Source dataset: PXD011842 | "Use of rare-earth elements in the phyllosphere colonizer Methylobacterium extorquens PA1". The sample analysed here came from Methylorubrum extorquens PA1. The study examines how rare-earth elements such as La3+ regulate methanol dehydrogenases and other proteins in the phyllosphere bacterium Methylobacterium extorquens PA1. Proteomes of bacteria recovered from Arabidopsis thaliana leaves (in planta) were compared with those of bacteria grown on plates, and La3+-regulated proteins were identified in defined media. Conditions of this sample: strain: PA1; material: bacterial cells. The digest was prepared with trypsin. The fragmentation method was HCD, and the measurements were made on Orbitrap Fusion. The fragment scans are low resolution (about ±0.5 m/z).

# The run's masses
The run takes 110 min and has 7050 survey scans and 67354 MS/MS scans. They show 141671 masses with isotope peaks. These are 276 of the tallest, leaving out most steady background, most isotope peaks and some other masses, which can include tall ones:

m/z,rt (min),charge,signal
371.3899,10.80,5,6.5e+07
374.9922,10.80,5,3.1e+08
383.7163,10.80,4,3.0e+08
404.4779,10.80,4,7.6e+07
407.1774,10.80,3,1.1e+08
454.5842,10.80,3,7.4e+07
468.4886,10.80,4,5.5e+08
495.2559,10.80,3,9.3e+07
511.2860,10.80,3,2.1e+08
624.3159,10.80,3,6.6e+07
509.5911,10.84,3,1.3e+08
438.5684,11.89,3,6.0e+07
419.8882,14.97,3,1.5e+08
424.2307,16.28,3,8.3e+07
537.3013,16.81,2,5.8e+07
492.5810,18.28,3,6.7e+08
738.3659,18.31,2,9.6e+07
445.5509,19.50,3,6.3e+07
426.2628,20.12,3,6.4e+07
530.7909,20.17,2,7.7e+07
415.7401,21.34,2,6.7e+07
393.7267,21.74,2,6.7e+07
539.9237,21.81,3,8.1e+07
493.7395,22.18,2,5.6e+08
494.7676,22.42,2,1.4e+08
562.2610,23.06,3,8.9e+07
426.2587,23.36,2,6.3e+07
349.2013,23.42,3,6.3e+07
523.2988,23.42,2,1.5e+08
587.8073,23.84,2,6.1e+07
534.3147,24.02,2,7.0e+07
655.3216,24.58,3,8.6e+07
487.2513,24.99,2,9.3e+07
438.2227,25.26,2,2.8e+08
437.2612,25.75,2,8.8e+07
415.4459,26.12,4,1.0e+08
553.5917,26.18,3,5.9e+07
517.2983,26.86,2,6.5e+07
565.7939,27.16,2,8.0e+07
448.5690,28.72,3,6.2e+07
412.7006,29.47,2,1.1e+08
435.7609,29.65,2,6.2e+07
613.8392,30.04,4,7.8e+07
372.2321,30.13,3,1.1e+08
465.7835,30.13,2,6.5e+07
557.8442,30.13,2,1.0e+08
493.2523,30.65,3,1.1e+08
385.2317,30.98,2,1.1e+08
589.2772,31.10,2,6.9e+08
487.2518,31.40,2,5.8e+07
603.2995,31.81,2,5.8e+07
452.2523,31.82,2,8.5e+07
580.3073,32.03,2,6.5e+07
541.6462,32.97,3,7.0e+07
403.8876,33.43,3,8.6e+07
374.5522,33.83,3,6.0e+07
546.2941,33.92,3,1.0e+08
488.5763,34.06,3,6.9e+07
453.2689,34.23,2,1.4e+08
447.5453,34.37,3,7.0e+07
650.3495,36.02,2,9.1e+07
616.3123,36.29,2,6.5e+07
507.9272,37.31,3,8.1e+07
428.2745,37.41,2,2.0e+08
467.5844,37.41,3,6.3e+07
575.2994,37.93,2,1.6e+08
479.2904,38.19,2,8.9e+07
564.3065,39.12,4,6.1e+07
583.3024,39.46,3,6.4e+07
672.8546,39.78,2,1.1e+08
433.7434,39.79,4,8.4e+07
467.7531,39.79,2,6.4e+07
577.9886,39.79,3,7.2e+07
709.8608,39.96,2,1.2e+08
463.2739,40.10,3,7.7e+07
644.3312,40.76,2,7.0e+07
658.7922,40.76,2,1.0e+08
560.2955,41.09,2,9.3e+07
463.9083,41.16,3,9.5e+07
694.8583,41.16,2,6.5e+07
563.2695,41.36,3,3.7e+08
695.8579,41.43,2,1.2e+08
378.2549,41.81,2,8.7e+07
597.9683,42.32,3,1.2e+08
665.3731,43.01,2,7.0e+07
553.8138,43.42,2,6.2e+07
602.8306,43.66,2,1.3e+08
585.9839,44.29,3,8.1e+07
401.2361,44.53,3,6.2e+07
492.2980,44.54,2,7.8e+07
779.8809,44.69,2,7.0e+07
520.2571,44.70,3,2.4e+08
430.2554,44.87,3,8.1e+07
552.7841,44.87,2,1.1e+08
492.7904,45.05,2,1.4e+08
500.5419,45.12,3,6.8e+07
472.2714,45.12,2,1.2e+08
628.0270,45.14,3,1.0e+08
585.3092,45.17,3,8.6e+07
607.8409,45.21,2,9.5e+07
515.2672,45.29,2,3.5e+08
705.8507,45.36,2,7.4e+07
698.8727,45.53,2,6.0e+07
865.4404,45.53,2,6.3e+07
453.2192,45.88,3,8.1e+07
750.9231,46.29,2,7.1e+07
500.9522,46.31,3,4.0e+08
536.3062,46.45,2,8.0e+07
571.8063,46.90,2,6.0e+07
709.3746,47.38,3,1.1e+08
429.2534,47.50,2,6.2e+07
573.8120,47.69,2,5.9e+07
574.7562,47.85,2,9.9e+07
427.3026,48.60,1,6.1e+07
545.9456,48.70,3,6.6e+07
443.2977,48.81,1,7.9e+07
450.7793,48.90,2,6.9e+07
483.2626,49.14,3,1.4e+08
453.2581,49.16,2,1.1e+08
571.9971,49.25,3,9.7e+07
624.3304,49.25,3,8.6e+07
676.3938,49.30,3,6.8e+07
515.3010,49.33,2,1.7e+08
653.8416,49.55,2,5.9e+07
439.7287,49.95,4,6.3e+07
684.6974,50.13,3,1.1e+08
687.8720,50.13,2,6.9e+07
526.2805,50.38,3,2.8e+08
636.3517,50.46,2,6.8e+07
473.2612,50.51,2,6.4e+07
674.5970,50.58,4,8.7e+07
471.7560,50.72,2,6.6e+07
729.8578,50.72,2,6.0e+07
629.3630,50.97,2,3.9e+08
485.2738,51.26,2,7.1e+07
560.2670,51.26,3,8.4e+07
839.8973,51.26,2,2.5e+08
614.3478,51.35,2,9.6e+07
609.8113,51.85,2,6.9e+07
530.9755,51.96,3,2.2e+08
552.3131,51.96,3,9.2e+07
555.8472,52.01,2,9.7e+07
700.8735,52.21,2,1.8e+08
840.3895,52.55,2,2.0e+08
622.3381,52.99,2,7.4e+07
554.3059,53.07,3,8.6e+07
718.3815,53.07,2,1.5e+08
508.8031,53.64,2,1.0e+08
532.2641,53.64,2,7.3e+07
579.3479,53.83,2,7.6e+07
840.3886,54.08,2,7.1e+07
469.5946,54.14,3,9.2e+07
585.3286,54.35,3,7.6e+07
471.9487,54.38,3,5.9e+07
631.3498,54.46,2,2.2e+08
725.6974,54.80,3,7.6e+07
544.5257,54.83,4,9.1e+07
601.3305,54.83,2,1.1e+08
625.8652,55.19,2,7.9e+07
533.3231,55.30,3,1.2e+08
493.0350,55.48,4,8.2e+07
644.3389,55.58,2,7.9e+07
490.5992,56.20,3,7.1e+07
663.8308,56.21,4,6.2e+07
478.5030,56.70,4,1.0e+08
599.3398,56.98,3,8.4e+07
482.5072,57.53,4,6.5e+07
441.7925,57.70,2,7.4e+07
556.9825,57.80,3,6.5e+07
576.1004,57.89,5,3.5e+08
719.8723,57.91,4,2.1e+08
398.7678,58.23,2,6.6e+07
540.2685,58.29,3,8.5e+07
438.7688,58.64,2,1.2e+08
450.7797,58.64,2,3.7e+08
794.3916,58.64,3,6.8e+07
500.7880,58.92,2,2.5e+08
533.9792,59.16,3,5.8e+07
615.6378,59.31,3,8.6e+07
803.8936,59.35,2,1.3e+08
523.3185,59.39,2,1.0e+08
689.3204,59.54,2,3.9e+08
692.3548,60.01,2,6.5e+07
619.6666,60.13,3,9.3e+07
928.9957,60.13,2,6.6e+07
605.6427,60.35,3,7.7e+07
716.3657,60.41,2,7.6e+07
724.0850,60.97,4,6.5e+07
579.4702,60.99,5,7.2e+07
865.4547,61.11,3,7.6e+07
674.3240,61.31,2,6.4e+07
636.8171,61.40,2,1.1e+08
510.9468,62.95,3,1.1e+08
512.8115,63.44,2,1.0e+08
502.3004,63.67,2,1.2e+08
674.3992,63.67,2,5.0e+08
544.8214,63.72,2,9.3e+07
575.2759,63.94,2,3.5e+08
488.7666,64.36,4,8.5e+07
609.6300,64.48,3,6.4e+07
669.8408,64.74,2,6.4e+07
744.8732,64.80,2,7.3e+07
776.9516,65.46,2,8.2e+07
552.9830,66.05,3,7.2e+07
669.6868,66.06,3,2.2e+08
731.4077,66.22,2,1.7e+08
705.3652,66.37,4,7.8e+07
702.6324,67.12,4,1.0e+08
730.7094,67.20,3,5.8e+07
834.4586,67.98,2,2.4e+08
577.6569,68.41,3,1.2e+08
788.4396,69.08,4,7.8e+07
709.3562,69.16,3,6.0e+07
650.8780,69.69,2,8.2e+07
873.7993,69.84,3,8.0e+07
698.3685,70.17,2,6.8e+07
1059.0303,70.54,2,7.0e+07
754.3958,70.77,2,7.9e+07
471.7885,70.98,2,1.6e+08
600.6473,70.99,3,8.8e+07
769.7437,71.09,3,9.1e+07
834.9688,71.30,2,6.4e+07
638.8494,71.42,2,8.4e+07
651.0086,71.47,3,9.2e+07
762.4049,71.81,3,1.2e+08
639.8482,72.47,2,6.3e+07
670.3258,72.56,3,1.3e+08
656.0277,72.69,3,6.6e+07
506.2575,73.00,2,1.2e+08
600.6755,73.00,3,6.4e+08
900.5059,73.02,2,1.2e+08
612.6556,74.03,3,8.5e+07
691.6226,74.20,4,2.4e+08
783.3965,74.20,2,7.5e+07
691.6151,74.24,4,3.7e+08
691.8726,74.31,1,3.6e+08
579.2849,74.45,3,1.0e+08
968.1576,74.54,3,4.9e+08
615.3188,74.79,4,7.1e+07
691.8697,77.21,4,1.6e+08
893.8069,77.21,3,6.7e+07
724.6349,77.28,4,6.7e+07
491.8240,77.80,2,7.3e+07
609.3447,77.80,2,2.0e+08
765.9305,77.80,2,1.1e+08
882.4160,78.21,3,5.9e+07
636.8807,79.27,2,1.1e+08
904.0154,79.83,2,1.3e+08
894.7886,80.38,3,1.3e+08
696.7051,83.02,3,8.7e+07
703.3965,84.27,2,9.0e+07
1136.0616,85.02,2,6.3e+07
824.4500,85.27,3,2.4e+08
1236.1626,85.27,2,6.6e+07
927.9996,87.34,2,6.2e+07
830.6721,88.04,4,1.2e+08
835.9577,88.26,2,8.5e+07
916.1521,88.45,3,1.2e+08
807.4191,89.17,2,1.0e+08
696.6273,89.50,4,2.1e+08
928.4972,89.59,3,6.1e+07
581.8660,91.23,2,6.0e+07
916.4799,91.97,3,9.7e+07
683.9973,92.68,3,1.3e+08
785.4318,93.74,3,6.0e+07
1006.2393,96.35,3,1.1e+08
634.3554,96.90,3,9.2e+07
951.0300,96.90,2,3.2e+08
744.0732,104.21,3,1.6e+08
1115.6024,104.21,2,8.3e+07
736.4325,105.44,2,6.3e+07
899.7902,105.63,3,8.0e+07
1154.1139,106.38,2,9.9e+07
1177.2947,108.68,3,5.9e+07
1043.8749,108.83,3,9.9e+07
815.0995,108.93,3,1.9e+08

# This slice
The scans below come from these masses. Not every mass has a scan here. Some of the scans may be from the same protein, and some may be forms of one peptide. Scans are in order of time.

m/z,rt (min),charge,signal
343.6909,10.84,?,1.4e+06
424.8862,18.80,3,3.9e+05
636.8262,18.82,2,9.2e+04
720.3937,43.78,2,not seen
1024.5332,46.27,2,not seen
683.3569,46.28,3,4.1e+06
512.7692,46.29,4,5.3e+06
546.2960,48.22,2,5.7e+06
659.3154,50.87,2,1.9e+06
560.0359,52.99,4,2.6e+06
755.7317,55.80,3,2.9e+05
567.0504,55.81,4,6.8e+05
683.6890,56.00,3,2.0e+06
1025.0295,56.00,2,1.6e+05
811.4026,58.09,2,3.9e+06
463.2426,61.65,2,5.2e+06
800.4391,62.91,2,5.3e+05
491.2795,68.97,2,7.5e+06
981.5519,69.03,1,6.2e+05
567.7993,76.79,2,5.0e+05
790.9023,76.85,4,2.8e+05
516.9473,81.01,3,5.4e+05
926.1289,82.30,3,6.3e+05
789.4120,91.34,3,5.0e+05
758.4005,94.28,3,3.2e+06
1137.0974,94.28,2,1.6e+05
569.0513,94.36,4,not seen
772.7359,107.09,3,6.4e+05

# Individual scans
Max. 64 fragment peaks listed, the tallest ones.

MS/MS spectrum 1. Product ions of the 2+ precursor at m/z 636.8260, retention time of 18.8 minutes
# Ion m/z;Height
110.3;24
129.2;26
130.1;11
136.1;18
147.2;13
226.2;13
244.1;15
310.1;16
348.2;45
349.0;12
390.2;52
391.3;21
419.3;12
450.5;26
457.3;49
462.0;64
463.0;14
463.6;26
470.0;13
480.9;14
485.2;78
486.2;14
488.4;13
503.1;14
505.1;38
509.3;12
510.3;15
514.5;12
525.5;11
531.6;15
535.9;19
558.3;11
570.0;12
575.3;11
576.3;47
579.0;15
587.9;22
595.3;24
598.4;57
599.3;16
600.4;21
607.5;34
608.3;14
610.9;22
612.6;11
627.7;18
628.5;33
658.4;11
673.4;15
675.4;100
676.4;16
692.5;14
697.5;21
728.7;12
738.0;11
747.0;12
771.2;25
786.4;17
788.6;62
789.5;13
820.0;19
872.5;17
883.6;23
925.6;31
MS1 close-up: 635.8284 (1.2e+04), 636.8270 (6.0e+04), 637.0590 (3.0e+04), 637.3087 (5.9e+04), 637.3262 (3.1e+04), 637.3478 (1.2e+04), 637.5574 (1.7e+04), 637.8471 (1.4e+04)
Hits:
  [Gln->pyro-Glu]-QVHHIVADSGAR | 99%
Source protein: Putative AMP-dependent synthetase and ligase (TK0001_2278, A0A2N9ANY6, Methylorubrum extorquens)
What each peak is: 348.2 [b3]; 390.2 [y4]; 457.3 [a4]; 485.2 [b4]; 486.2 [b4 M+1]; 558.3 [y6-H2O]; 576.3 [y6]; 598.4 [b5]; 599.3 [b5 M+1]; 658.4 [y7-NH3]; 675.4 [y7]; 676.4 [y7 M+1]; 697.5 [b6]; 788.6 [y8]; 789.5 [y8 M+1]; 883.6 [b8]; 925.6 [y9]

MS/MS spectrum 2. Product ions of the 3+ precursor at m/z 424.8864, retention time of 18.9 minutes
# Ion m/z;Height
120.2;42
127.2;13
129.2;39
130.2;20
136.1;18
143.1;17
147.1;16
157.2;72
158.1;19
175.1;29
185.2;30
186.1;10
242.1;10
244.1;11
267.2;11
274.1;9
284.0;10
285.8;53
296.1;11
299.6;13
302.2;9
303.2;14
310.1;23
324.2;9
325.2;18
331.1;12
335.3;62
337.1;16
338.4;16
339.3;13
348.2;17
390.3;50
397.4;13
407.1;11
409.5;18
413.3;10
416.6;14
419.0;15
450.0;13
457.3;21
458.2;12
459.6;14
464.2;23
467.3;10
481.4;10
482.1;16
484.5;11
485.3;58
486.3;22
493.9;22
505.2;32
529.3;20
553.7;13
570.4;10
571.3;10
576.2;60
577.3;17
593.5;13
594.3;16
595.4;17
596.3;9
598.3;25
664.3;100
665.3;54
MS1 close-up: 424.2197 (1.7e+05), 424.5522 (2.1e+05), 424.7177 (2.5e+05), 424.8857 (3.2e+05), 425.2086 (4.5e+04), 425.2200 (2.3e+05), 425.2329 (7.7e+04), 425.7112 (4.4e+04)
Same neutral mass as scan 1, at another charge and at about the same time. Shared peaks include scan 1's b3, b4, b5, y4 and y6.
Hits:
  [Gln->pyro-Glu]-QVHHIVADSGAR | 99%
Source protein: Putative AMP-dependent synthetase and ligase (TK0001_2278, A0A2N9ANY6, Methylorubrum extorquens)
What each peak is: 157.2 [y1-H2O]; 175.1 [y1]; 299.6 [b5²⁺]; 303.2 [y3]; 338.4 [y7²⁺]; 348.2 [b3]; 390.3 [y4]; 485.3 [b4]; 486.3 [b4 M+1]; 505.2 [y5]; 576.2 [y6]; 577.3 [y6 M+1]; 598.3 [b5]

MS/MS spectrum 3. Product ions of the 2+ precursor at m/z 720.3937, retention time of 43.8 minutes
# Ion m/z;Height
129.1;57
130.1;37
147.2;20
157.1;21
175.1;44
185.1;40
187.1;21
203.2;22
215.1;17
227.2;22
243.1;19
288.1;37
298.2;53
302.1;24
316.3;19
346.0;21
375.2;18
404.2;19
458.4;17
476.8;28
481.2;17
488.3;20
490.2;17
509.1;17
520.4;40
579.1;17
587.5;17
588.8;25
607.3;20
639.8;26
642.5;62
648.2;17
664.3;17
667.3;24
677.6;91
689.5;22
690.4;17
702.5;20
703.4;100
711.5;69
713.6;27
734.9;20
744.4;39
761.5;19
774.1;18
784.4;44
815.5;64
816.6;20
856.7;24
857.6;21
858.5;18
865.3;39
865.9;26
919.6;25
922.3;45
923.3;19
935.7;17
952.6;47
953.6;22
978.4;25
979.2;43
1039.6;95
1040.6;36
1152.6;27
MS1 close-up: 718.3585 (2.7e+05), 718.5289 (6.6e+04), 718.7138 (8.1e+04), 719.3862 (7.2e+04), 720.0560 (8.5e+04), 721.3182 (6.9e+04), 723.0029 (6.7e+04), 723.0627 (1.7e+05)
Hits:
  GVMLSHANLIAGTR | 99%
Source protein: Putative AMP-dependent synthetase and ligase (TK0001_2278, A0A2N9ANY6, Methylorubrum extorquens)
What each peak is: 129.1 [a2]; 157.1 [b2]; 175.1 [y1]; 288.1 [b3]; 404.2 [y4]; 476.8 [y9²⁺]; 488.3 [b5]; 520.4 [y10²⁺]; 607.3 [b6-H2O]; 642.5 [y12²⁺]; 711.5 [p-H2O²⁺]; 744.4 [y7]; 815.5 [y8]; 816.6 [y8 M+1]; 952.6 [y9]; 953.6 [y9 M+1]; 1039.6 [y10]; 1040.6 [y10 M+1]; 1152.6 [y11]

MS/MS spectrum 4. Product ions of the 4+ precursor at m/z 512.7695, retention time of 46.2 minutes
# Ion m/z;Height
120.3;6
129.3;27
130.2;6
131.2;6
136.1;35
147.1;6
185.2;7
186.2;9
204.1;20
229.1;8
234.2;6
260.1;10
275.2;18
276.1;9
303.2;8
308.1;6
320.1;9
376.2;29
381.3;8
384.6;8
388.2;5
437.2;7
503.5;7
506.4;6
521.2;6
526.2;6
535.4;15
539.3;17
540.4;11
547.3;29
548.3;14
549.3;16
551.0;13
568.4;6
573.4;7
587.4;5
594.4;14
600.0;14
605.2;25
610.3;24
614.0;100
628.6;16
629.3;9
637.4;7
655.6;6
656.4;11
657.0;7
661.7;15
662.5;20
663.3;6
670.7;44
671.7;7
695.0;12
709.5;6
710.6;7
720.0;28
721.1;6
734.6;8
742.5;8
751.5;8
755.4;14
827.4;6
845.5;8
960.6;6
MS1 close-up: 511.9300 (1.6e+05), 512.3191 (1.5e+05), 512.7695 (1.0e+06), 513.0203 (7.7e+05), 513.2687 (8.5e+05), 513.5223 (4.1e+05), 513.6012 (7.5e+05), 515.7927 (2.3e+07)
Hits:
  YRVQLDQGHEIVAYTAGK | 99%
Source protein: Translation initiation factor IF-1 (infA, A0A1S1P2X5, Methylorubrum extorquens)
What each peak is: 136.1 [imm. Y]; 147.1 [y1]; 186.2 [y2-H2O]; 204.1 [y2]; 275.2 [y3]; 303.2 [b2-NH3]; 320.1 [b2]; 376.2 [y4]; 388.2 [b6²⁺]; 521.2 [y5-H2O]; 539.3 [y5]; 547.3 [b4]; 548.3 [b4 M+1]; 549.3 [b9²⁺]; 573.4 [y11²⁺]; 605.2 [b10-NH3²⁺ or b10-H2O²⁺]; 610.3 [y6]; 614.0 [b10²⁺]; 637.4 [y12²⁺]; 670.7 [b11²⁺]; 695.0 [y13²⁺]; 709.5 [y7]; 720.0 [b12²⁺]; 742.5 [y14-H2O²⁺]; 751.5 [y14²⁺]; 755.4 [b13²⁺]; 960.6 [b8]

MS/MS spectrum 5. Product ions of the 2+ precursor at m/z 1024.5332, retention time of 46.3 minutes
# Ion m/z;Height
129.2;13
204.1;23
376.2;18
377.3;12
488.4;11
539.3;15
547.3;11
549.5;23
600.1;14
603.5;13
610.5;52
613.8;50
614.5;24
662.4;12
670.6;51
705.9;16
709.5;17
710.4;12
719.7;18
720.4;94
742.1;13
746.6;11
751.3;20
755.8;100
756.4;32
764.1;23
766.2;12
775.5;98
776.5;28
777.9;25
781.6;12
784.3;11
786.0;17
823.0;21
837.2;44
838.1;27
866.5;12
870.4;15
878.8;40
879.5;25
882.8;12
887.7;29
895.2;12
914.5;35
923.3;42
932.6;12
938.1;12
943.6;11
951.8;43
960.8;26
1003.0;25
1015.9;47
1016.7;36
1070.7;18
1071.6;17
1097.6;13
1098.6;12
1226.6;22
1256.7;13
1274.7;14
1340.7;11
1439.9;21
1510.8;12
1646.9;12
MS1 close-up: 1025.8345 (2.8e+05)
Same neutral mass as scan 4, in a different charge state and at about the same time. Recurring here: scan 4's b9²⁺, b11²⁺, b13²⁺, y2, y4, y5, y6 and y7.
Hits:
  YRVQLDQGHEIVAYTAGK | 99%
Source protein: Translation initiation factor IF-1 (infA, A0A1S1P2X5, Methylorubrum extorquens)
What each peak is: 129.2 [y1-H2O]; 204.1 [y2]; 376.2 [y4]; 539.3 [y5]; 547.3 [b4]; 549.5 [b9²⁺]; 610.5 [y6]; 670.6 [b11²⁺]; 709.5 [y7]; 755.8 [b13²⁺]; 775.5 [b6]; 776.5 [b6 M+1]; 837.2 [b14²⁺]; 887.7 [b15²⁺]; 923.3 [b16²⁺]; 932.6 [a8]; 943.6 [b8-NH3]; 951.8 [y9]; 960.8 [b8]; 1015.9 [p-H2O²⁺]; 1070.7 [y10-H2O]; 1097.6 [b9]; 1226.6 [b10]; 1256.7 [y12-NH3]

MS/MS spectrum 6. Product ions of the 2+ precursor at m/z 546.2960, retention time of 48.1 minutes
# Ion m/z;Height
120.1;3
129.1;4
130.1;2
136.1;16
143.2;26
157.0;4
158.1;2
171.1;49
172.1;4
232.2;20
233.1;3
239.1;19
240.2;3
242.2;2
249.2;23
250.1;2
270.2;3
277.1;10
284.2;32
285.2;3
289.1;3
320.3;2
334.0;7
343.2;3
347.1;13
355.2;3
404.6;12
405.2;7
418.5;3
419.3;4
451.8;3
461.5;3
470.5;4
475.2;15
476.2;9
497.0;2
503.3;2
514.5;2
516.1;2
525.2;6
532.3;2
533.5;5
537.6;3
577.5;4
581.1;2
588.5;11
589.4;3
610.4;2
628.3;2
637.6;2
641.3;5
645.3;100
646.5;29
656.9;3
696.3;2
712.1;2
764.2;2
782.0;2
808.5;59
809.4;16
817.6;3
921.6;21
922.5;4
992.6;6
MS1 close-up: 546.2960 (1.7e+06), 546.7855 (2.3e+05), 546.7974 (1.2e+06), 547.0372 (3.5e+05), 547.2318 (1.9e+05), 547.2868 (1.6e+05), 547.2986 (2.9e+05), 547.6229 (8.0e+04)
Hits:
  VALYGLQDGR | 99%
Source protein: Cell envelope protein SmpA (BK022_07570, A0A1S1P753, Methylorubrum extorquens)
What each peak is: 136.1 [imm. Y]; 143.2 [a2]; 157.0 [y1-H2O]; 171.1 [b2]; 232.2 [y2]; 284.2 [b3]; 347.1 [y3]; 404.6 [y7²⁺]; 419.3 [a4]; 475.2 [y4]; 628.3 [y6-NH3]; 645.3 [y6]; 646.5 [y6 M+1]; 808.5 [y7]; 809.4 [y7 M+1]; 921.6 [y8]; 922.5 [y8 M+1]; 992.6 [y9]

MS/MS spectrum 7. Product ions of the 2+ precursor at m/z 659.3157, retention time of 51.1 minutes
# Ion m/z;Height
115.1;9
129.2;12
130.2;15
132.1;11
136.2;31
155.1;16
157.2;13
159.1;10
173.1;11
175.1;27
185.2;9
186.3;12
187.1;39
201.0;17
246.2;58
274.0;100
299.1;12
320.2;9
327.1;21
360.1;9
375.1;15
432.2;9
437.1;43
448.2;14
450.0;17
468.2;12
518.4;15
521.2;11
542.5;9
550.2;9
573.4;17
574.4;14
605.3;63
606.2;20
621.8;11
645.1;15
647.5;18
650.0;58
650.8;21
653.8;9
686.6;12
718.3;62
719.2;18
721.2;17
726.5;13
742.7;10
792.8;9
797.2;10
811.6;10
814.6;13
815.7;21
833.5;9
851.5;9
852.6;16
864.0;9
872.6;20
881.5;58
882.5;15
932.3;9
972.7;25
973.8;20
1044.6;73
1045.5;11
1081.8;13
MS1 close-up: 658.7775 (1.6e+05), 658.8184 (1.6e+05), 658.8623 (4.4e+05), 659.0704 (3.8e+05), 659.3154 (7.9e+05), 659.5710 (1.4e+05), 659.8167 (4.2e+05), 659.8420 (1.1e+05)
Hits:
  SWYYISQNTR | 99%
Source protein: Cell envelope protein SmpA (BK022_07570, A0A1S1P753, Methylorubrum extorquens)
What each peak is: 136.2 [imm. Y]; 159.1 [imm. W]; 175.1 [y1]; 246.2 [a2]; 274.0 [b2]; 437.1 [b3]; 518.4 [y4]; 605.3 [y5]; 606.2 [y5 M+1]; 650.0 [p-H2O²⁺]; 718.3 [y6]; 719.2 [y6 M+1]; 881.5 [y7]; 882.5 [y7 M+1]; 1044.6 [y8]; 1045.5 [y8 M+1]

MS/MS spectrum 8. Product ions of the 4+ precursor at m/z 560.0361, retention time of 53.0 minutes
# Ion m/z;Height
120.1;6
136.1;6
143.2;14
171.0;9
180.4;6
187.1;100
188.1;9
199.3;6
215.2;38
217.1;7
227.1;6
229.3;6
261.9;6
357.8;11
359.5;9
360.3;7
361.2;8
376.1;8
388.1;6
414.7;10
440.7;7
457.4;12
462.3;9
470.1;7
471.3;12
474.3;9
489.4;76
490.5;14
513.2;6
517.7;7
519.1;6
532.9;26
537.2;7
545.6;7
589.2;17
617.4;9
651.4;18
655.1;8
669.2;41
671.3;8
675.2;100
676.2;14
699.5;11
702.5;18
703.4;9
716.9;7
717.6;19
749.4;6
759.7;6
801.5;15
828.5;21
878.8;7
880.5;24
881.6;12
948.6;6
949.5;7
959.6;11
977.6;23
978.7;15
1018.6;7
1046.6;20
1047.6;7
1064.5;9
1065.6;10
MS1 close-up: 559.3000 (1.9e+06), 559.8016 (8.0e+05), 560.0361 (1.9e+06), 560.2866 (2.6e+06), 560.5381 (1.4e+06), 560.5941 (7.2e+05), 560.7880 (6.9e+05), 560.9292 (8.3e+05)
Hits:
  TLAGDRVTVEMSPYDLEKGR | 99%
Source protein: Translation initiation factor IF-1 (infA, A0A1S1P2X5, Methylorubrum extorquens)
What each peak is: 136.1 [imm. Y]; 187.1 [a2]; 215.2 [b2]; 359.5 [y6²⁺]; 457.4 [b9²⁺]; 471.3 [y4-H2O]; 489.4 [y4]; 490.5 [y4 M+1]; 532.9 [y9²⁺]; 651.4 [y17³⁺]; 669.2 [y18-H2O³⁺ or b18³⁺]; 675.2 [y18³⁺]; 699.5 [y6-H2O]; 717.6 [y6]; 880.5 [y7]; 881.6 [y7 M+1]; 959.6 [y8-H2O]; 977.6 [y8]; 978.7 [y8 M+1]; 1046.6 [y9-H2O]; 1064.5 [y9]

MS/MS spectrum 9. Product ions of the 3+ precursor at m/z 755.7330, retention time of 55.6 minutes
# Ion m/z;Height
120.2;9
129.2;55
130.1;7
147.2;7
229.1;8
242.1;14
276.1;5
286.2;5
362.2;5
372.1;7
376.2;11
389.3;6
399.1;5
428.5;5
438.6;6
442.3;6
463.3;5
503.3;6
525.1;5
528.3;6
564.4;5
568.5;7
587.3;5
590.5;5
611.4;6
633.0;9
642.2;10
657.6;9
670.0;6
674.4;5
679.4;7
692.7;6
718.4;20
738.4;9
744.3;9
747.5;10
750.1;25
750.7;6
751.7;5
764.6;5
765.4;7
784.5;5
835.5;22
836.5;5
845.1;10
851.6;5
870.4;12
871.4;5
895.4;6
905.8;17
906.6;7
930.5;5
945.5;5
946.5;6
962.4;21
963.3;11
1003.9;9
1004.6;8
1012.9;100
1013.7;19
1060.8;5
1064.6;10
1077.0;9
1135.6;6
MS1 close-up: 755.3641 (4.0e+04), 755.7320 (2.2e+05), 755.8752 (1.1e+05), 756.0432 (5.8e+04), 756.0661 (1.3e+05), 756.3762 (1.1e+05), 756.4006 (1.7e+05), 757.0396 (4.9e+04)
Hits:
  IKTLAGDRVTVEMSPYDLEK | 99%
Source protein: Translation initiation factor IF-1 (infA, A0A1S1P2X5, Methylorubrum extorquens)
What each peak is: 129.2 [y1-H2O]; 147.2 [y1]; 229.1 [b4²⁺]; 242.1 [b2]; 276.1 [y2]; 389.3 [y3]; 528.3 [b10²⁺]; 718.4 [y19³⁺]; 747.5 [y6-NH3]; 750.1 [p-H2O³⁺]; 851.6 [y7]; 870.4 [y15²⁺]; 905.8 [y16²⁺]; 962.4 [y17²⁺]; 1012.9 [y18²⁺]; 1077.0 [y19²⁺]

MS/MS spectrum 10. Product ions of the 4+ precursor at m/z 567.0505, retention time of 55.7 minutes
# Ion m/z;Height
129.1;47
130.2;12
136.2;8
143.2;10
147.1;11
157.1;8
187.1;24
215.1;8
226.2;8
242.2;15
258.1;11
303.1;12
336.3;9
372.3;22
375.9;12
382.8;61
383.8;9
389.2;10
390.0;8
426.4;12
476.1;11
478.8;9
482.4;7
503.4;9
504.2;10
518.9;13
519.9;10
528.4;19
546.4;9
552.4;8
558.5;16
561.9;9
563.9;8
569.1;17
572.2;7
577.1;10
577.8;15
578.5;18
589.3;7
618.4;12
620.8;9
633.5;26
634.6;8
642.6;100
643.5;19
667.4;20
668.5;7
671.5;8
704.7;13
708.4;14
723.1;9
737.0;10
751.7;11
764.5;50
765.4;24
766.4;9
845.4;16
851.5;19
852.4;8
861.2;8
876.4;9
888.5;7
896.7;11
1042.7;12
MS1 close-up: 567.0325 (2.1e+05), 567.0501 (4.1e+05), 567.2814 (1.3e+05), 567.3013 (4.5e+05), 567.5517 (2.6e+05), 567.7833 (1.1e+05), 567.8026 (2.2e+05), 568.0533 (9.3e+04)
Same neutral mass as scan 9, in a different charge state and at about the same time. Recurring here: that scan's b2, b10²⁺, y1, y3 and y7.
Hits:
  IKTLAGDRVTVEMSPYDLEK | 99%
Source protein: Translation initiation factor IF-1 (infA, A0A1S1P2X5, Methylorubrum extorquens)
What each peak is: 129.1 [y1-H2O]; 136.2 [imm. Y]; 147.1 [y1]; 242.2 [b2]; 258.1 [y2-H2O]; 372.3 [y3-NH3]; 382.8 [y6²⁺]; 389.2 [y3]; 426.4 [y7²⁺]; 504.2 [y4]; 528.4 [b10²⁺]; 569.1 [b11-H2O²⁺]; 577.8 [b11²⁺]; 633.5 [b12-H2O²⁺]; 642.6 [b12²⁺]; 667.4 [y5]; 668.5 [y5 M+1]; 708.4 [b13²⁺]; 751.7 [b14²⁺]; 764.5 [y6]; 765.4 [y6 M+1]; 851.5 [y7]; 852.4 [y7 M+1]

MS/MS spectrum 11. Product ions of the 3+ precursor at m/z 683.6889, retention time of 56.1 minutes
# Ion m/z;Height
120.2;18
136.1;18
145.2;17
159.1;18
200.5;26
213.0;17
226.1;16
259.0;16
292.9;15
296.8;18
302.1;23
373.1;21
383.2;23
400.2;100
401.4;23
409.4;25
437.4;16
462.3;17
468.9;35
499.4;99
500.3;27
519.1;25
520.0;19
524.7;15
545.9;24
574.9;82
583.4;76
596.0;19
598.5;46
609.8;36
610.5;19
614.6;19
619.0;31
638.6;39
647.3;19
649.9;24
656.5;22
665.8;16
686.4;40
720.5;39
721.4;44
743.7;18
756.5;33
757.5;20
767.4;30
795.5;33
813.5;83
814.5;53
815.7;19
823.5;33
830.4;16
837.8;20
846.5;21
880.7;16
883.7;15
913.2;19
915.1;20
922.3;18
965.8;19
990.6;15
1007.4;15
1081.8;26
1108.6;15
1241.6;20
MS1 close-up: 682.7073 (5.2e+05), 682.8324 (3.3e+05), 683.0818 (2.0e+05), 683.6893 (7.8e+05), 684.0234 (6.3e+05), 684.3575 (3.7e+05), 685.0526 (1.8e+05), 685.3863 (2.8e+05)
Hits:
  GLTRYEPFGSGAGASVVPGAR | 90%
Source protein: Cell envelope protein SmpA (BK022_07570, A0A1S1P753, Methylorubrum extorquens)
What each peak is: 120.2 [imm. F]; 136.1 [imm. Y]; 400.2 [y4]; 409.4 [b7²⁺]; 462.3 [y11-H2O²⁺]; 499.4 [y5]; 500.3 [y5 M+1]; 545.9 [b10-H2O²⁺]; 583.4 [b11²⁺]; 598.5 [y6]; 619.0 [b12²⁺]; 647.3 [b13²⁺]; 656.5 [y15-H2O²⁺]; 665.8 [y15²⁺]; 720.5 [b6]; 756.5 [y8]; 757.5 [y8 M+1]; 795.5 [y9-H2O]; 813.5 [y9]; 814.5 [y9 M+1]; 1108.6 [b10]

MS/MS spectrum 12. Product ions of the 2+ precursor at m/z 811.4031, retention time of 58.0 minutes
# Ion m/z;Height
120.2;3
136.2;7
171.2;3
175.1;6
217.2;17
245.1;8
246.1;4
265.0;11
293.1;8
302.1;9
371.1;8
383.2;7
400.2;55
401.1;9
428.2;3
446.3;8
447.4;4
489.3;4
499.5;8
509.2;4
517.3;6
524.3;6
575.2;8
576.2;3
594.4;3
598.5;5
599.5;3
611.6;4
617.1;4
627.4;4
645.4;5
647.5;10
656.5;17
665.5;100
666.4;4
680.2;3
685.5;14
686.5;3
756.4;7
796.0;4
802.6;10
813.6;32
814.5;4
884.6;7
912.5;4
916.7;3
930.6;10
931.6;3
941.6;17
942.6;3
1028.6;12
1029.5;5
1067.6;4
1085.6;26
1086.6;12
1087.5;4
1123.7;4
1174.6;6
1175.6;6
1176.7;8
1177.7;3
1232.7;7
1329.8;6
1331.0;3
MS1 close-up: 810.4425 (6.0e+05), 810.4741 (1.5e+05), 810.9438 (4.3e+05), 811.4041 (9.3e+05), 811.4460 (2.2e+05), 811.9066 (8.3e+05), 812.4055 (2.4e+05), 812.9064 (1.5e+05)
Compared with scan 11, this peptide measures about 427.25 Da lighter. Shared peaks include scan 11's y4, y5, y6, y8, y9 and y15²⁺. Shifted by that mass: that scan's b6 to 293.1 (b2 here).
Hits:
  YEPFGSGAGASVVPGAR | 99%
Source protein: Cell envelope protein SmpA (BK022_07570, A0A1S1P753, Methylorubrum extorquens)
What each peak is: 120.2 [imm. F]; 175.1 [y1]; 265.0 [a2]; 293.1 [b2]; 383.2 [y4-NH3]; 400.2 [y4]; 401.1 [y4 M+1]; 499.5 [y5]; 509.2 [a4]; 594.4 [b5]; 598.5 [y6]; 656.5 [y15-H2O²⁺]; 665.5 [y15²⁺]; 685.5 [y7]; 686.5 [y7 M+1]; 756.4 [y8]; 802.6 [p-H2O²⁺]; 813.6 [y9]; 814.5 [y9 M+1]; 884.6 [y10]; 941.6 [y11]; 942.6 [y11 M+1]; 1028.6 [y12]; 1029.5 [y12 M+1]; 1067.6 [y13-H2O]; 1085.6 [y13]; 1086.6 [y13 M+1]; 1123.7 [b12]; 1232.7 [y14]; 1329.8 [y15]; 1331.0 [y15 M+1]

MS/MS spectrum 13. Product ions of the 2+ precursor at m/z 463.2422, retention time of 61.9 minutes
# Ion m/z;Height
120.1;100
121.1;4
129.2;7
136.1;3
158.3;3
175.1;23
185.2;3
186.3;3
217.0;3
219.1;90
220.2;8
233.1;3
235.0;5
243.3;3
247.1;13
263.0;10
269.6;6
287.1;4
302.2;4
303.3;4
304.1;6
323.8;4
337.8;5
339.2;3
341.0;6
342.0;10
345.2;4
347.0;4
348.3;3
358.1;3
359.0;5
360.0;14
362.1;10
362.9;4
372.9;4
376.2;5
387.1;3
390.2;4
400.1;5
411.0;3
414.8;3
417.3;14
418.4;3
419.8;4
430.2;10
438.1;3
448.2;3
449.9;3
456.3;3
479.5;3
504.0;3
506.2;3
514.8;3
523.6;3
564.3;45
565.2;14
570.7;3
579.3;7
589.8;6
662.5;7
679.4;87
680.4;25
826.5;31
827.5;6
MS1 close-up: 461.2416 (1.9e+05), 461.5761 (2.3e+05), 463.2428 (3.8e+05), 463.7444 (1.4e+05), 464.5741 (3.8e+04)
Hits:
  VFDFIER | 99%
Source protein: Cell envelope protein SmpA (BK022_07570, A0A1S1P753, Methylorubrum extorquens)
What each peak is: 120.1 [imm. F]; 175.1 [y1]; 219.1 [a2]; 247.1 [b2]; 287.1 [y2-NH3]; 304.1 [y2]; 362.1 [b3]; 362.9 [b3 M+1]; 417.3 [y3]; 418.4 [y3 M+1]; 564.3 [y4]; 565.2 [y4 M+1]; 679.4 [y5]; 680.4 [y5 M+1]; 826.5 [y6]; 827.5 [y6 M+1]

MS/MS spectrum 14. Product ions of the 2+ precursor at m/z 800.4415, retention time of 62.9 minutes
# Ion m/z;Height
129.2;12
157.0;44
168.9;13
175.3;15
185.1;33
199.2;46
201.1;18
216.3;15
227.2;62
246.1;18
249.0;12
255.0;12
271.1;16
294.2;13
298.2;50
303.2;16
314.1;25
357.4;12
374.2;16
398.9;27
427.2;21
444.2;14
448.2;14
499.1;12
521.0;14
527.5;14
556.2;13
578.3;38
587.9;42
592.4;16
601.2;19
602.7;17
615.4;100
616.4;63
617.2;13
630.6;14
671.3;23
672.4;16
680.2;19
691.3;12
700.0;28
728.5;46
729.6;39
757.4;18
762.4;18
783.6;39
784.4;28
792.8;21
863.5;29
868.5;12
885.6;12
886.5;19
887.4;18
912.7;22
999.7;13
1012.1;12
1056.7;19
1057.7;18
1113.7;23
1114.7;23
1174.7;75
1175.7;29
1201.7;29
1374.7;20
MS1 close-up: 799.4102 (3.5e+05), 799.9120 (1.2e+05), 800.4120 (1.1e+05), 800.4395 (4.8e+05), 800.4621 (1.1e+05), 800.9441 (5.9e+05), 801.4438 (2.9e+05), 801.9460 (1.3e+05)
Hits:
  AITNSGGSLALPTIER | 99%
Source protein: Putative AMP-dependent synthetase and ligase (TK0001_2278, A0A2N9ANY6, Methylorubrum extorquens)
What each peak is: 175.3 [y1]; 185.1 [b2]; 601.2 [y12²⁺ or b7]; 615.4 [y5]; 671.3 [b8-NH3]; 728.5 [y6]; 912.7 [y8]; 999.7 [y9]; 1056.7 [y10]; 1113.7 [y11]

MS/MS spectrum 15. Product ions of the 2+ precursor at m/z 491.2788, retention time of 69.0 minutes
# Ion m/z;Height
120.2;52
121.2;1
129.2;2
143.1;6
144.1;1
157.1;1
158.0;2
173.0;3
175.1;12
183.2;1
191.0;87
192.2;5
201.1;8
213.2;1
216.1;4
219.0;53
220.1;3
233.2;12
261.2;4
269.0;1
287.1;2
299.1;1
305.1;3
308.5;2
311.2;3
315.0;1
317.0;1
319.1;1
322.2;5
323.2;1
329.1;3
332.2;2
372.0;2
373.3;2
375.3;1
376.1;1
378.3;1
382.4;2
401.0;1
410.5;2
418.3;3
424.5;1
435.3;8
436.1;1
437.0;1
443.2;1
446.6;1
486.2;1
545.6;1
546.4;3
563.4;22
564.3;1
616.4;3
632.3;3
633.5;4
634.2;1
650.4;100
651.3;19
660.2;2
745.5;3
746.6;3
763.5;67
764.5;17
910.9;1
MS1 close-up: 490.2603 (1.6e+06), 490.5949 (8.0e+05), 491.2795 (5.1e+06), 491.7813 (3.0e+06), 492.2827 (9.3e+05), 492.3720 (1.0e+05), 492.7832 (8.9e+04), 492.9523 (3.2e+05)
Hits:
  AFISQLFR | 99%
Source protein: Cell envelope protein SmpA (BK022_07570, A0A1S1P753, Methylorubrum extorquens)
What each peak is: 120.2 [imm. F]; 175.1 [y1]; 191.0 [a2]; 201.1 [b2-H2O]; 219.0 [b2]; 305.1 [y2-NH3]; 322.2 [y2]; 332.2 [b3]; 373.3 [y6-H2O²⁺]; 382.4 [y6²⁺]; 418.3 [y3-NH3]; 435.3 [y3]; 436.1 [y3 M+1]; 546.4 [y4-NH3]; 563.4 [y4]; 564.3 [y4 M+1]; 632.3 [y5-H2O]; 650.4 [y5]; 651.3 [y5 M+1]; 660.2 [b6]; 745.5 [y6-H2O]; 763.5 [y6]; 764.5 [y6 M+1]

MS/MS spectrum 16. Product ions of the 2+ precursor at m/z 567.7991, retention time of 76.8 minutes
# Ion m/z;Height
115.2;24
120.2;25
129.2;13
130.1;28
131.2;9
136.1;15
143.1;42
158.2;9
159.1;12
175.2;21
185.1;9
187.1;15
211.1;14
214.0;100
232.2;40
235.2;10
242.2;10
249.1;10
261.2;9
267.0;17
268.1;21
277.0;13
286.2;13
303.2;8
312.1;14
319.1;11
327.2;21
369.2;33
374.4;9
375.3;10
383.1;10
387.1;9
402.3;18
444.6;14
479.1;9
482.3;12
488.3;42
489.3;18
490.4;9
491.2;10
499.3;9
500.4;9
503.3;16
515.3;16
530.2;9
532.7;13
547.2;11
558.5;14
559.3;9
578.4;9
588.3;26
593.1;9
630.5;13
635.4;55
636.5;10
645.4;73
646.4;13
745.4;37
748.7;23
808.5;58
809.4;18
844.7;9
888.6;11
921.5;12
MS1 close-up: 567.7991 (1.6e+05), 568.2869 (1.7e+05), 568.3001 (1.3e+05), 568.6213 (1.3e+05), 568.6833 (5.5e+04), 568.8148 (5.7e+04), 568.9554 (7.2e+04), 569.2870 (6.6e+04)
Compared with scan 6, the neutral mass is about 43.01 Da heavier. Recurring here: that scan's y2, y6, y7 and y8. Moved by the same mass: scan 6's b2 to 214.0, b3 to 327.2.
Hits:
  [Carbamyl]-VALYGLQDGR | 85%
Source protein: Cell envelope protein SmpA (BK022_07570, A0A1S1P753, Methylorubrum extorquens)
What each peak is: 115.2 [a1]; 136.1 [imm. Y]; 143.1 [b1]; 175.2 [y1]; 214.0 [b2]; 232.2 [y2]; 327.2 [b3]; 547.2 [b5]; 588.3 [y5]; 645.4 [y6]; 646.4 [y6 M+1]; 808.5 [y7]; 809.4 [y7 M+1]; 921.5 [y8]

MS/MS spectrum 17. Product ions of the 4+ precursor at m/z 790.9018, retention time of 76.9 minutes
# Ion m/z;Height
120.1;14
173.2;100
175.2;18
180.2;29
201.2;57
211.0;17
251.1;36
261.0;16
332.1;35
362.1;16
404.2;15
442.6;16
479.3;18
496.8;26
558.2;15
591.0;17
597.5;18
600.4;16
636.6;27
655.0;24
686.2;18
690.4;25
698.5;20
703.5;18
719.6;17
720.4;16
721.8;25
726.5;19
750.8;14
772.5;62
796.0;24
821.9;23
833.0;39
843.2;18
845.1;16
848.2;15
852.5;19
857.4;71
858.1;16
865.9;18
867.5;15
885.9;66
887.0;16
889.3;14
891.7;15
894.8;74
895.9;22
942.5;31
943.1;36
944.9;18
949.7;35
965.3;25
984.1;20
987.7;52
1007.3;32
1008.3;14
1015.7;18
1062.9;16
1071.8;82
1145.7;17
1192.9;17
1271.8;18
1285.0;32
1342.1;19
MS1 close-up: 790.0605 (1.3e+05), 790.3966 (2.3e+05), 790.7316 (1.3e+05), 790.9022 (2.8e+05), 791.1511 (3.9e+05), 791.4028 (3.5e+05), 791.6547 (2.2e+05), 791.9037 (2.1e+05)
Hits:
  TVMFLGEQIEDQKVTAVYFNQGMKVER | 99%
Source protein: Cell envelope protein SmpA (BK022_07570, A0A1S1P753, Methylorubrum extorquens)
What each peak is: 120.1 [imm. F]; 173.2 [a2]; 175.2 [y1]; 201.2 [b2]; 332.1 [b3]; 479.3 [b4]; 591.0 [y15³⁺]; 719.6 [y6]; 821.9 [y14²⁺]; 857.4 [y22³⁺]; 885.9 [y15²⁺]; 894.8 [y23³⁺]; 949.7 [y16²⁺]; 987.7 [y25³⁺]; 1007.3 [y17²⁺]; 1071.8 [y18²⁺]; 1271.8 [y10]; 1285.0 [y22²⁺]; 1342.1 [y23²⁺]

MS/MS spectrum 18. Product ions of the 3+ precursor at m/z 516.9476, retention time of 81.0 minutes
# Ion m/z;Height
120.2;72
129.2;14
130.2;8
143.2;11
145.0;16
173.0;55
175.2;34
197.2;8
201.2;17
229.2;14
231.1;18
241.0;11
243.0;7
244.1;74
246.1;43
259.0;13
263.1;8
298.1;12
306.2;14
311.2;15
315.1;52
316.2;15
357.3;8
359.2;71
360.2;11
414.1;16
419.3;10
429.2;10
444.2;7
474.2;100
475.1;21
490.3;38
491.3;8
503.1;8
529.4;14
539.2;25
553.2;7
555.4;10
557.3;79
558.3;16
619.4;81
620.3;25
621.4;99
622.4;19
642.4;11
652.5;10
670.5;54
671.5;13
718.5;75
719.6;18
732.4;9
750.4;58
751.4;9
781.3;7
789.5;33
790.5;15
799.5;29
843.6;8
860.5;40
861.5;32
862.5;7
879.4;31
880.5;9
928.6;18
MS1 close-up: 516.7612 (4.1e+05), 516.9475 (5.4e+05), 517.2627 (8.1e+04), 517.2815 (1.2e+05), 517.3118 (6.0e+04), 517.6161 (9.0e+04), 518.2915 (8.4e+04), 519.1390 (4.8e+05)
Hits:
  KLDSLLEEFDIAR | 99%
Source protein: Lipopolysaccharide export system ATP-binding protein LptB (BK022_12820, A0A1S1P8V7, Methylorubrum extorquens)
What each peak is: 120.2 [imm. F]; 175.2 [y1]; 229.2 [y2-NH3]; 246.1 [y2]; 311.2 [y5²⁺]; 357.3 [b3]; 359.2 [y3]; 360.2 [y3 M+1]; 444.2 [b4]; 474.2 [y4]; 475.1 [y4 M+1]; 529.4 [b9-H2O²⁺ or a5]; 553.2 [y9²⁺]; 557.3 [b5]; 558.3 [b5 M+1]; 621.4 [y5]; 622.4 [y5 M+1]; 652.5 [b11²⁺ or b6-H2O]; 670.5 [b6]; 671.5 [b6 M+1]; 732.4 [y6-H2O]; 750.4 [y6]; 751.4 [y6 M+1]; 799.5 [b7]; 879.4 [y7]; 880.5 [y7 M+1]; 928.6 [b8]

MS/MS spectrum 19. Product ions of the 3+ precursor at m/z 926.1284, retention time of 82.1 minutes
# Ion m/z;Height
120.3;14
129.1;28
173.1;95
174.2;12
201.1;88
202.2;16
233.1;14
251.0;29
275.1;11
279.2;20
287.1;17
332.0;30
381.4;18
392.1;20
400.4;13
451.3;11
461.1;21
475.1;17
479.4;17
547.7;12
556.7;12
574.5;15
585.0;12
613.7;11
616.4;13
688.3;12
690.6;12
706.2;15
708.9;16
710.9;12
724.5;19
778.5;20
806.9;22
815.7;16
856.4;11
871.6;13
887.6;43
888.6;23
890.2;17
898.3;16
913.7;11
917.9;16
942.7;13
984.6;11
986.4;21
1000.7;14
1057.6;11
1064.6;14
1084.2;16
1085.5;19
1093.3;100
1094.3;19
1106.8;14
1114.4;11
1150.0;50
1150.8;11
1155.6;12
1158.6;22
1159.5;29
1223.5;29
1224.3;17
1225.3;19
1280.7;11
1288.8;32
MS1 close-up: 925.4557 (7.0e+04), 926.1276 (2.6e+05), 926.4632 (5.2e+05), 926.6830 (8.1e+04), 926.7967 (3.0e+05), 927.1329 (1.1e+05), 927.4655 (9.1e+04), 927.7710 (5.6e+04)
Against scan 17, the neutral mass is about 384.21 Da lighter. Shared peaks include that scan's b2 and b4. Shifted by that mass, divided by the ion's charge: scan 17's y10 to 887.6 (y7 here), y22²⁺ to 1093.3 (y19²⁺ here), y23²⁺ to 1150.0 (y20²⁺ here).
Hits:
  TVMFLGEQIEDQKVTAVYFNQGMK | 90%
Source protein: Cell envelope protein SmpA (BK022_07570, A0A1S1P753, Methylorubrum extorquens)
What each peak is: 120.3 [imm. F]; 129.1 [y1-H2O]; 173.1 [a2]; 201.1 [b2]; 451.3 [a4]; 479.4 [b4]; 724.5 [y6]; 778.5 [b7]; 887.6 [y7]; 888.6 [y7 M+1]; 986.4 [y8]; 1057.6 [y9]; 1064.6 [y18²⁺]; 1093.3 [y19²⁺]; 1150.0 [y20²⁺]; 1158.6 [y10]; 1223.5 [y21²⁺]; 1288.8 [y22²⁺]

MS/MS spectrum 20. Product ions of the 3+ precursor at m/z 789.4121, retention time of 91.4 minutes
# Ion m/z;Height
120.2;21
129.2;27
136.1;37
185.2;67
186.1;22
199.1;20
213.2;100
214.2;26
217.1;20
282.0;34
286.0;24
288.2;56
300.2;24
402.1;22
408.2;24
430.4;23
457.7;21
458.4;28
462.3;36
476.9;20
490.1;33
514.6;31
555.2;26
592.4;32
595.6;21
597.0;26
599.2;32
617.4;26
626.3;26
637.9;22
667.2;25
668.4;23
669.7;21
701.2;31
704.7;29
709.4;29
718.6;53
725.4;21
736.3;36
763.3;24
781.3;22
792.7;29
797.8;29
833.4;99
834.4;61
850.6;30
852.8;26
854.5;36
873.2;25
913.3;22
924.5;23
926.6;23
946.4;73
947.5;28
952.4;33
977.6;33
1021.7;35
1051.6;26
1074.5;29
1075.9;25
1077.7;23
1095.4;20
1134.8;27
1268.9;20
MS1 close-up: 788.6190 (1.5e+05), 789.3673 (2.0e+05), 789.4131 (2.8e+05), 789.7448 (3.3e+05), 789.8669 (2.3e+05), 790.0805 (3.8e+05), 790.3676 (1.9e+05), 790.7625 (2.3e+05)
Hits:
  VLLTDATHAAGLEGALDDLSDLR | 90%
Source protein: a variant or close relative of Putative AMP-dependent synthetase and ligase (TK0001_2278, A0A2N9ANY6, Methylorubrum extorquens)
What each peak is: 185.2 [a2]; 213.2 [b2]; 288.2 [y2]; 490.1 [y4]; 637.9 [b13-H2O²⁺]; 833.4 [y7]; 834.4 [y7 M+1]; 913.3 [y18²⁺]; 946.4 [y8]; 947.5 [y8 M+1]; 1074.5 [y10]; 1077.7 [y21²⁺]

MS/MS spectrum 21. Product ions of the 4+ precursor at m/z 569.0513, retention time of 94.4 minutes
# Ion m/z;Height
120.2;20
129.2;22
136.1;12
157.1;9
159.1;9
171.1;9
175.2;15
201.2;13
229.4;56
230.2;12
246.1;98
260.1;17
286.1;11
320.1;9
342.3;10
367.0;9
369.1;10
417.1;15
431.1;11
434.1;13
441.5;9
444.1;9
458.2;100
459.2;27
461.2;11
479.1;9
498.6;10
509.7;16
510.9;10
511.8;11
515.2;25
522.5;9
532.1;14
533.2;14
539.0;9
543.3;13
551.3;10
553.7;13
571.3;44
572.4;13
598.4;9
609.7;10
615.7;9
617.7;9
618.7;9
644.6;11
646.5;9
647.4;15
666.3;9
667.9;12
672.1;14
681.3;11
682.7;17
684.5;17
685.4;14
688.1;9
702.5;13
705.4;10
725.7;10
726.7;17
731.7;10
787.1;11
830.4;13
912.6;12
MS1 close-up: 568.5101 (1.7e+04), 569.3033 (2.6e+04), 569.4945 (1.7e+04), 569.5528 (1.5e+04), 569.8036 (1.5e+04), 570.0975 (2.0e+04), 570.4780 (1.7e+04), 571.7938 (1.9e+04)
Hits:
  AKEELMQFDGLVVEILPDAR | 90%
Source protein: Translation initiation factor IF-1 (infA, A0A1S1P2X5, Methylorubrum extorquens)
What each peak is: 120.2 [imm. F]; 157.1 [y1-H2O]; 175.2 [y1]; 229.4 [b4²⁺ or y4²⁺]; 246.1 [y2]; 458.2 [y4 or b4]; 571.3 [y5 or b5]; 681.3 [b12²⁺]; 684.5 [y6]; 830.4 [b7]; 912.6 [y8]

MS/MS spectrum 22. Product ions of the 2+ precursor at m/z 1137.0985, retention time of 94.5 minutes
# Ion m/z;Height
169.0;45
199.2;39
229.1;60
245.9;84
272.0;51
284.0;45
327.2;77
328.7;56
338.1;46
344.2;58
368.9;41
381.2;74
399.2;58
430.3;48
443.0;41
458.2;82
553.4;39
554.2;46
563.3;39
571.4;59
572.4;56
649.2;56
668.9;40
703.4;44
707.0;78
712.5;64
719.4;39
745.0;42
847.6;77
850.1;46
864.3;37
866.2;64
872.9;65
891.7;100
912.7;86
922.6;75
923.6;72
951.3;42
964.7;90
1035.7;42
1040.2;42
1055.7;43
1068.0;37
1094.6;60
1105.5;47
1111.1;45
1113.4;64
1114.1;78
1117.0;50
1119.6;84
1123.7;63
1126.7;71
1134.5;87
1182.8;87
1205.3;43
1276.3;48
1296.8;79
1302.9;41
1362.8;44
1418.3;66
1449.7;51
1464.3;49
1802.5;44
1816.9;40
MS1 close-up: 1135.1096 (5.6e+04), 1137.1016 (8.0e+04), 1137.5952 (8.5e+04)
Hits:
  AKEELMQFDGLVVEILPDAR | 90%
Source protein: Translation initiation factor IF-1 (infA, A0A1S1P2X5, Methylorubrum extorquens)
What each peak is: 245.9 [y2]; 458.2 [y4 or b4]; 571.4 [y5 or b5]; 649.2 [y12²⁺]; 912.7 [y8]; 1296.8 [y12]

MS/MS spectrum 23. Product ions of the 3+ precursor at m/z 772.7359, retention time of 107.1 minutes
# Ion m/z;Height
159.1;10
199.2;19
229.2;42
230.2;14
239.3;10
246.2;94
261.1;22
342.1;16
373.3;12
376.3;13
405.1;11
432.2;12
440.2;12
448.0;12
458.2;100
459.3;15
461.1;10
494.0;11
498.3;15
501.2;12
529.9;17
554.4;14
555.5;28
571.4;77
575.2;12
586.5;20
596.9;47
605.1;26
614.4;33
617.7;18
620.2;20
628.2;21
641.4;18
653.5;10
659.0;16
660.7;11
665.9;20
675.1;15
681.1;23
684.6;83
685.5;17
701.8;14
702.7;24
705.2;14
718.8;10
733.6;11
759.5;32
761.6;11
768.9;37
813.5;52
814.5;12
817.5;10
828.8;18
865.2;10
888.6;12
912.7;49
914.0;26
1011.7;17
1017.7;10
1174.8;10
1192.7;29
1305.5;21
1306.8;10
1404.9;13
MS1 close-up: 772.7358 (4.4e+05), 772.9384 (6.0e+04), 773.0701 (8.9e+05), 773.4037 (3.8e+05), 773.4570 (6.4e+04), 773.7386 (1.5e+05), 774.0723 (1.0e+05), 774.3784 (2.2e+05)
Hits:
  [Carbamyl]-AKEELMQFDGLVVEILPDAR | 25%
  AK[Carbamyl]EELMQFDGLVVEILPDAR | 5%
The fragments leave the site open.
Source protein: Translation initiation factor IF-1 (infA, A0A1S1P2X5, Methylorubrum extorquens), if the peptide is right
What each peak is under the best match: 246.2 [y2]; 373.3 [b6²⁺]; 440.2 [y4-H2O]; 458.2 [y4]; 459.3 [y4 M+1]; 501.2 [b4]; 571.4 [y5]; 596.9 [b10²⁺]; 614.4 [b5]; 653.5 [b11²⁺]; 684.6 [y6]; 685.5 [y6 M+1]; 813.5 [y7]; 814.5 [y7 M+1]; 912.7 [y8]; 1011.7 [y9]; 1192.7 [b10]; 1305.5 [b11]; 1404.9 [b12]

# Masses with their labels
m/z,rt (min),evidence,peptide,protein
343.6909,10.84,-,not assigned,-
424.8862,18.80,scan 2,[Gln->pyro-Glu]-QVHHIVADSGAR,Putative AMP-dependent synthetase and ligase (A0A2N9ANY6)
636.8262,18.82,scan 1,[Gln->pyro-Glu]-QVHHIVADSGAR,Putative AMP-dependent synthetase and ligase (A0A2N9ANY6)
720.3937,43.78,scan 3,GVMLSHANLIAGTR,Putative AMP-dependent synthetase and ligase (A0A2N9ANY6)
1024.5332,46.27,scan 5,YRVQLDQGHEIVAYTAGK,infA
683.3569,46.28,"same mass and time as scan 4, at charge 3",YRVQLDQGHEIVAYTAGK,infA
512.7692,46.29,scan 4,YRVQLDQGHEIVAYTAGK,infA
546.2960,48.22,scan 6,VALYGLQDGR,Cell envelope protein SmpA (A0A1S1P753)
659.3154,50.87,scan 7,SWYYISQNTR,Cell envelope protein SmpA (A0A1S1P753)
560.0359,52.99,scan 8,TLAGDRVTVEMSPYDLEKGR,infA
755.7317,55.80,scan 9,IKTLAGDRVTVEMSPYDLEK,infA
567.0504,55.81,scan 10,IKTLAGDRVTVEMSPYDLEK,infA
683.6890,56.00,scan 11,GLTRYEPFGSGAGASVVPGAR,Cell envelope protein SmpA (A0A1S1P753)
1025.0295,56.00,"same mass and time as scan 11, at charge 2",GLTRYEPFGSGAGASVVPGAR,Cell envelope protein SmpA (A0A1S1P753)
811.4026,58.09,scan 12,YEPFGSGAGASVVPGAR,Cell envelope protein SmpA (A0A1S1P753)
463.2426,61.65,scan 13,VFDFIER,Cell envelope protein SmpA (A0A1S1P753)
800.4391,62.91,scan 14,AITNSGGSLALPTIER,Putative AMP-dependent synthetase and ligase (A0A2N9ANY6)
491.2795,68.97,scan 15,AFISQLFR,Cell envelope protein SmpA (A0A1S1P753)
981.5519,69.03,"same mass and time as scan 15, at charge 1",AFISQLFR,Cell envelope protein SmpA (A0A1S1P753)
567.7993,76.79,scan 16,[Carbamyl]-VALYGLQDGR,Cell envelope protein SmpA (A0A1S1P753)
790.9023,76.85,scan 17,TVMFLGEQIEDQKVTAVYFNQGMKVER,Cell envelope protein SmpA (A0A1S1P753)
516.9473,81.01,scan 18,KLDSLLEEFDIAR,Lipopolysaccharide export system ATP-binding protein LptB (A0A1S1P8V7)
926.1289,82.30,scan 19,TVMFLGEQIEDQKVTAVYFNQGMK,Cell envelope protein SmpA (A0A1S1P753)
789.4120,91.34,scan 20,VLLTDATHAAGLEGALDDLSDLR,a variant or close relative of Putative AMP-dependent synthetase and ligase (A0A2N9ANY6)
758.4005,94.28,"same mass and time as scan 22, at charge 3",AKEELMQFDGLVVEILPDAR,infA
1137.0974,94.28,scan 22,AKEELMQFDGLVVEILPDAR,infA
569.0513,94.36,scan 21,AKEELMQFDGLVVEILPDAR,infA
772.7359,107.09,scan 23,[Carbamyl]-AKEELMQFDGLVVEILPDAR (only a guess),"infA, if the peptide is right"

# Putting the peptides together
- Scans 1, 2, 3, 14 and 20: 4 peptides of Putative AMP-dependent synthetase and ligase (TK0001_2278, A0A2N9ANY6, Methylorubrum extorquens) or of its close relatives.
- Scans 4, 5, 8, 9, 10, 21 and 22: 4 peptides of Translation initiation factor IF-1 (infA, A0A1S1P2X5, Methylorubrum extorquens). These scans cover residues 2-39 and 45-66 of its 91 residues. Scan 23 may belong here too.
- Scans 6, 7, 11, 12, 13, 15, 16, 17 and 19: 8 peptides of Cell envelope protein SmpA (BK022_07570, A0A1S1P753, Methylorubrum extorquens). These scans cover residues 70-79, 81-124 and 134-162 of its 165 residues.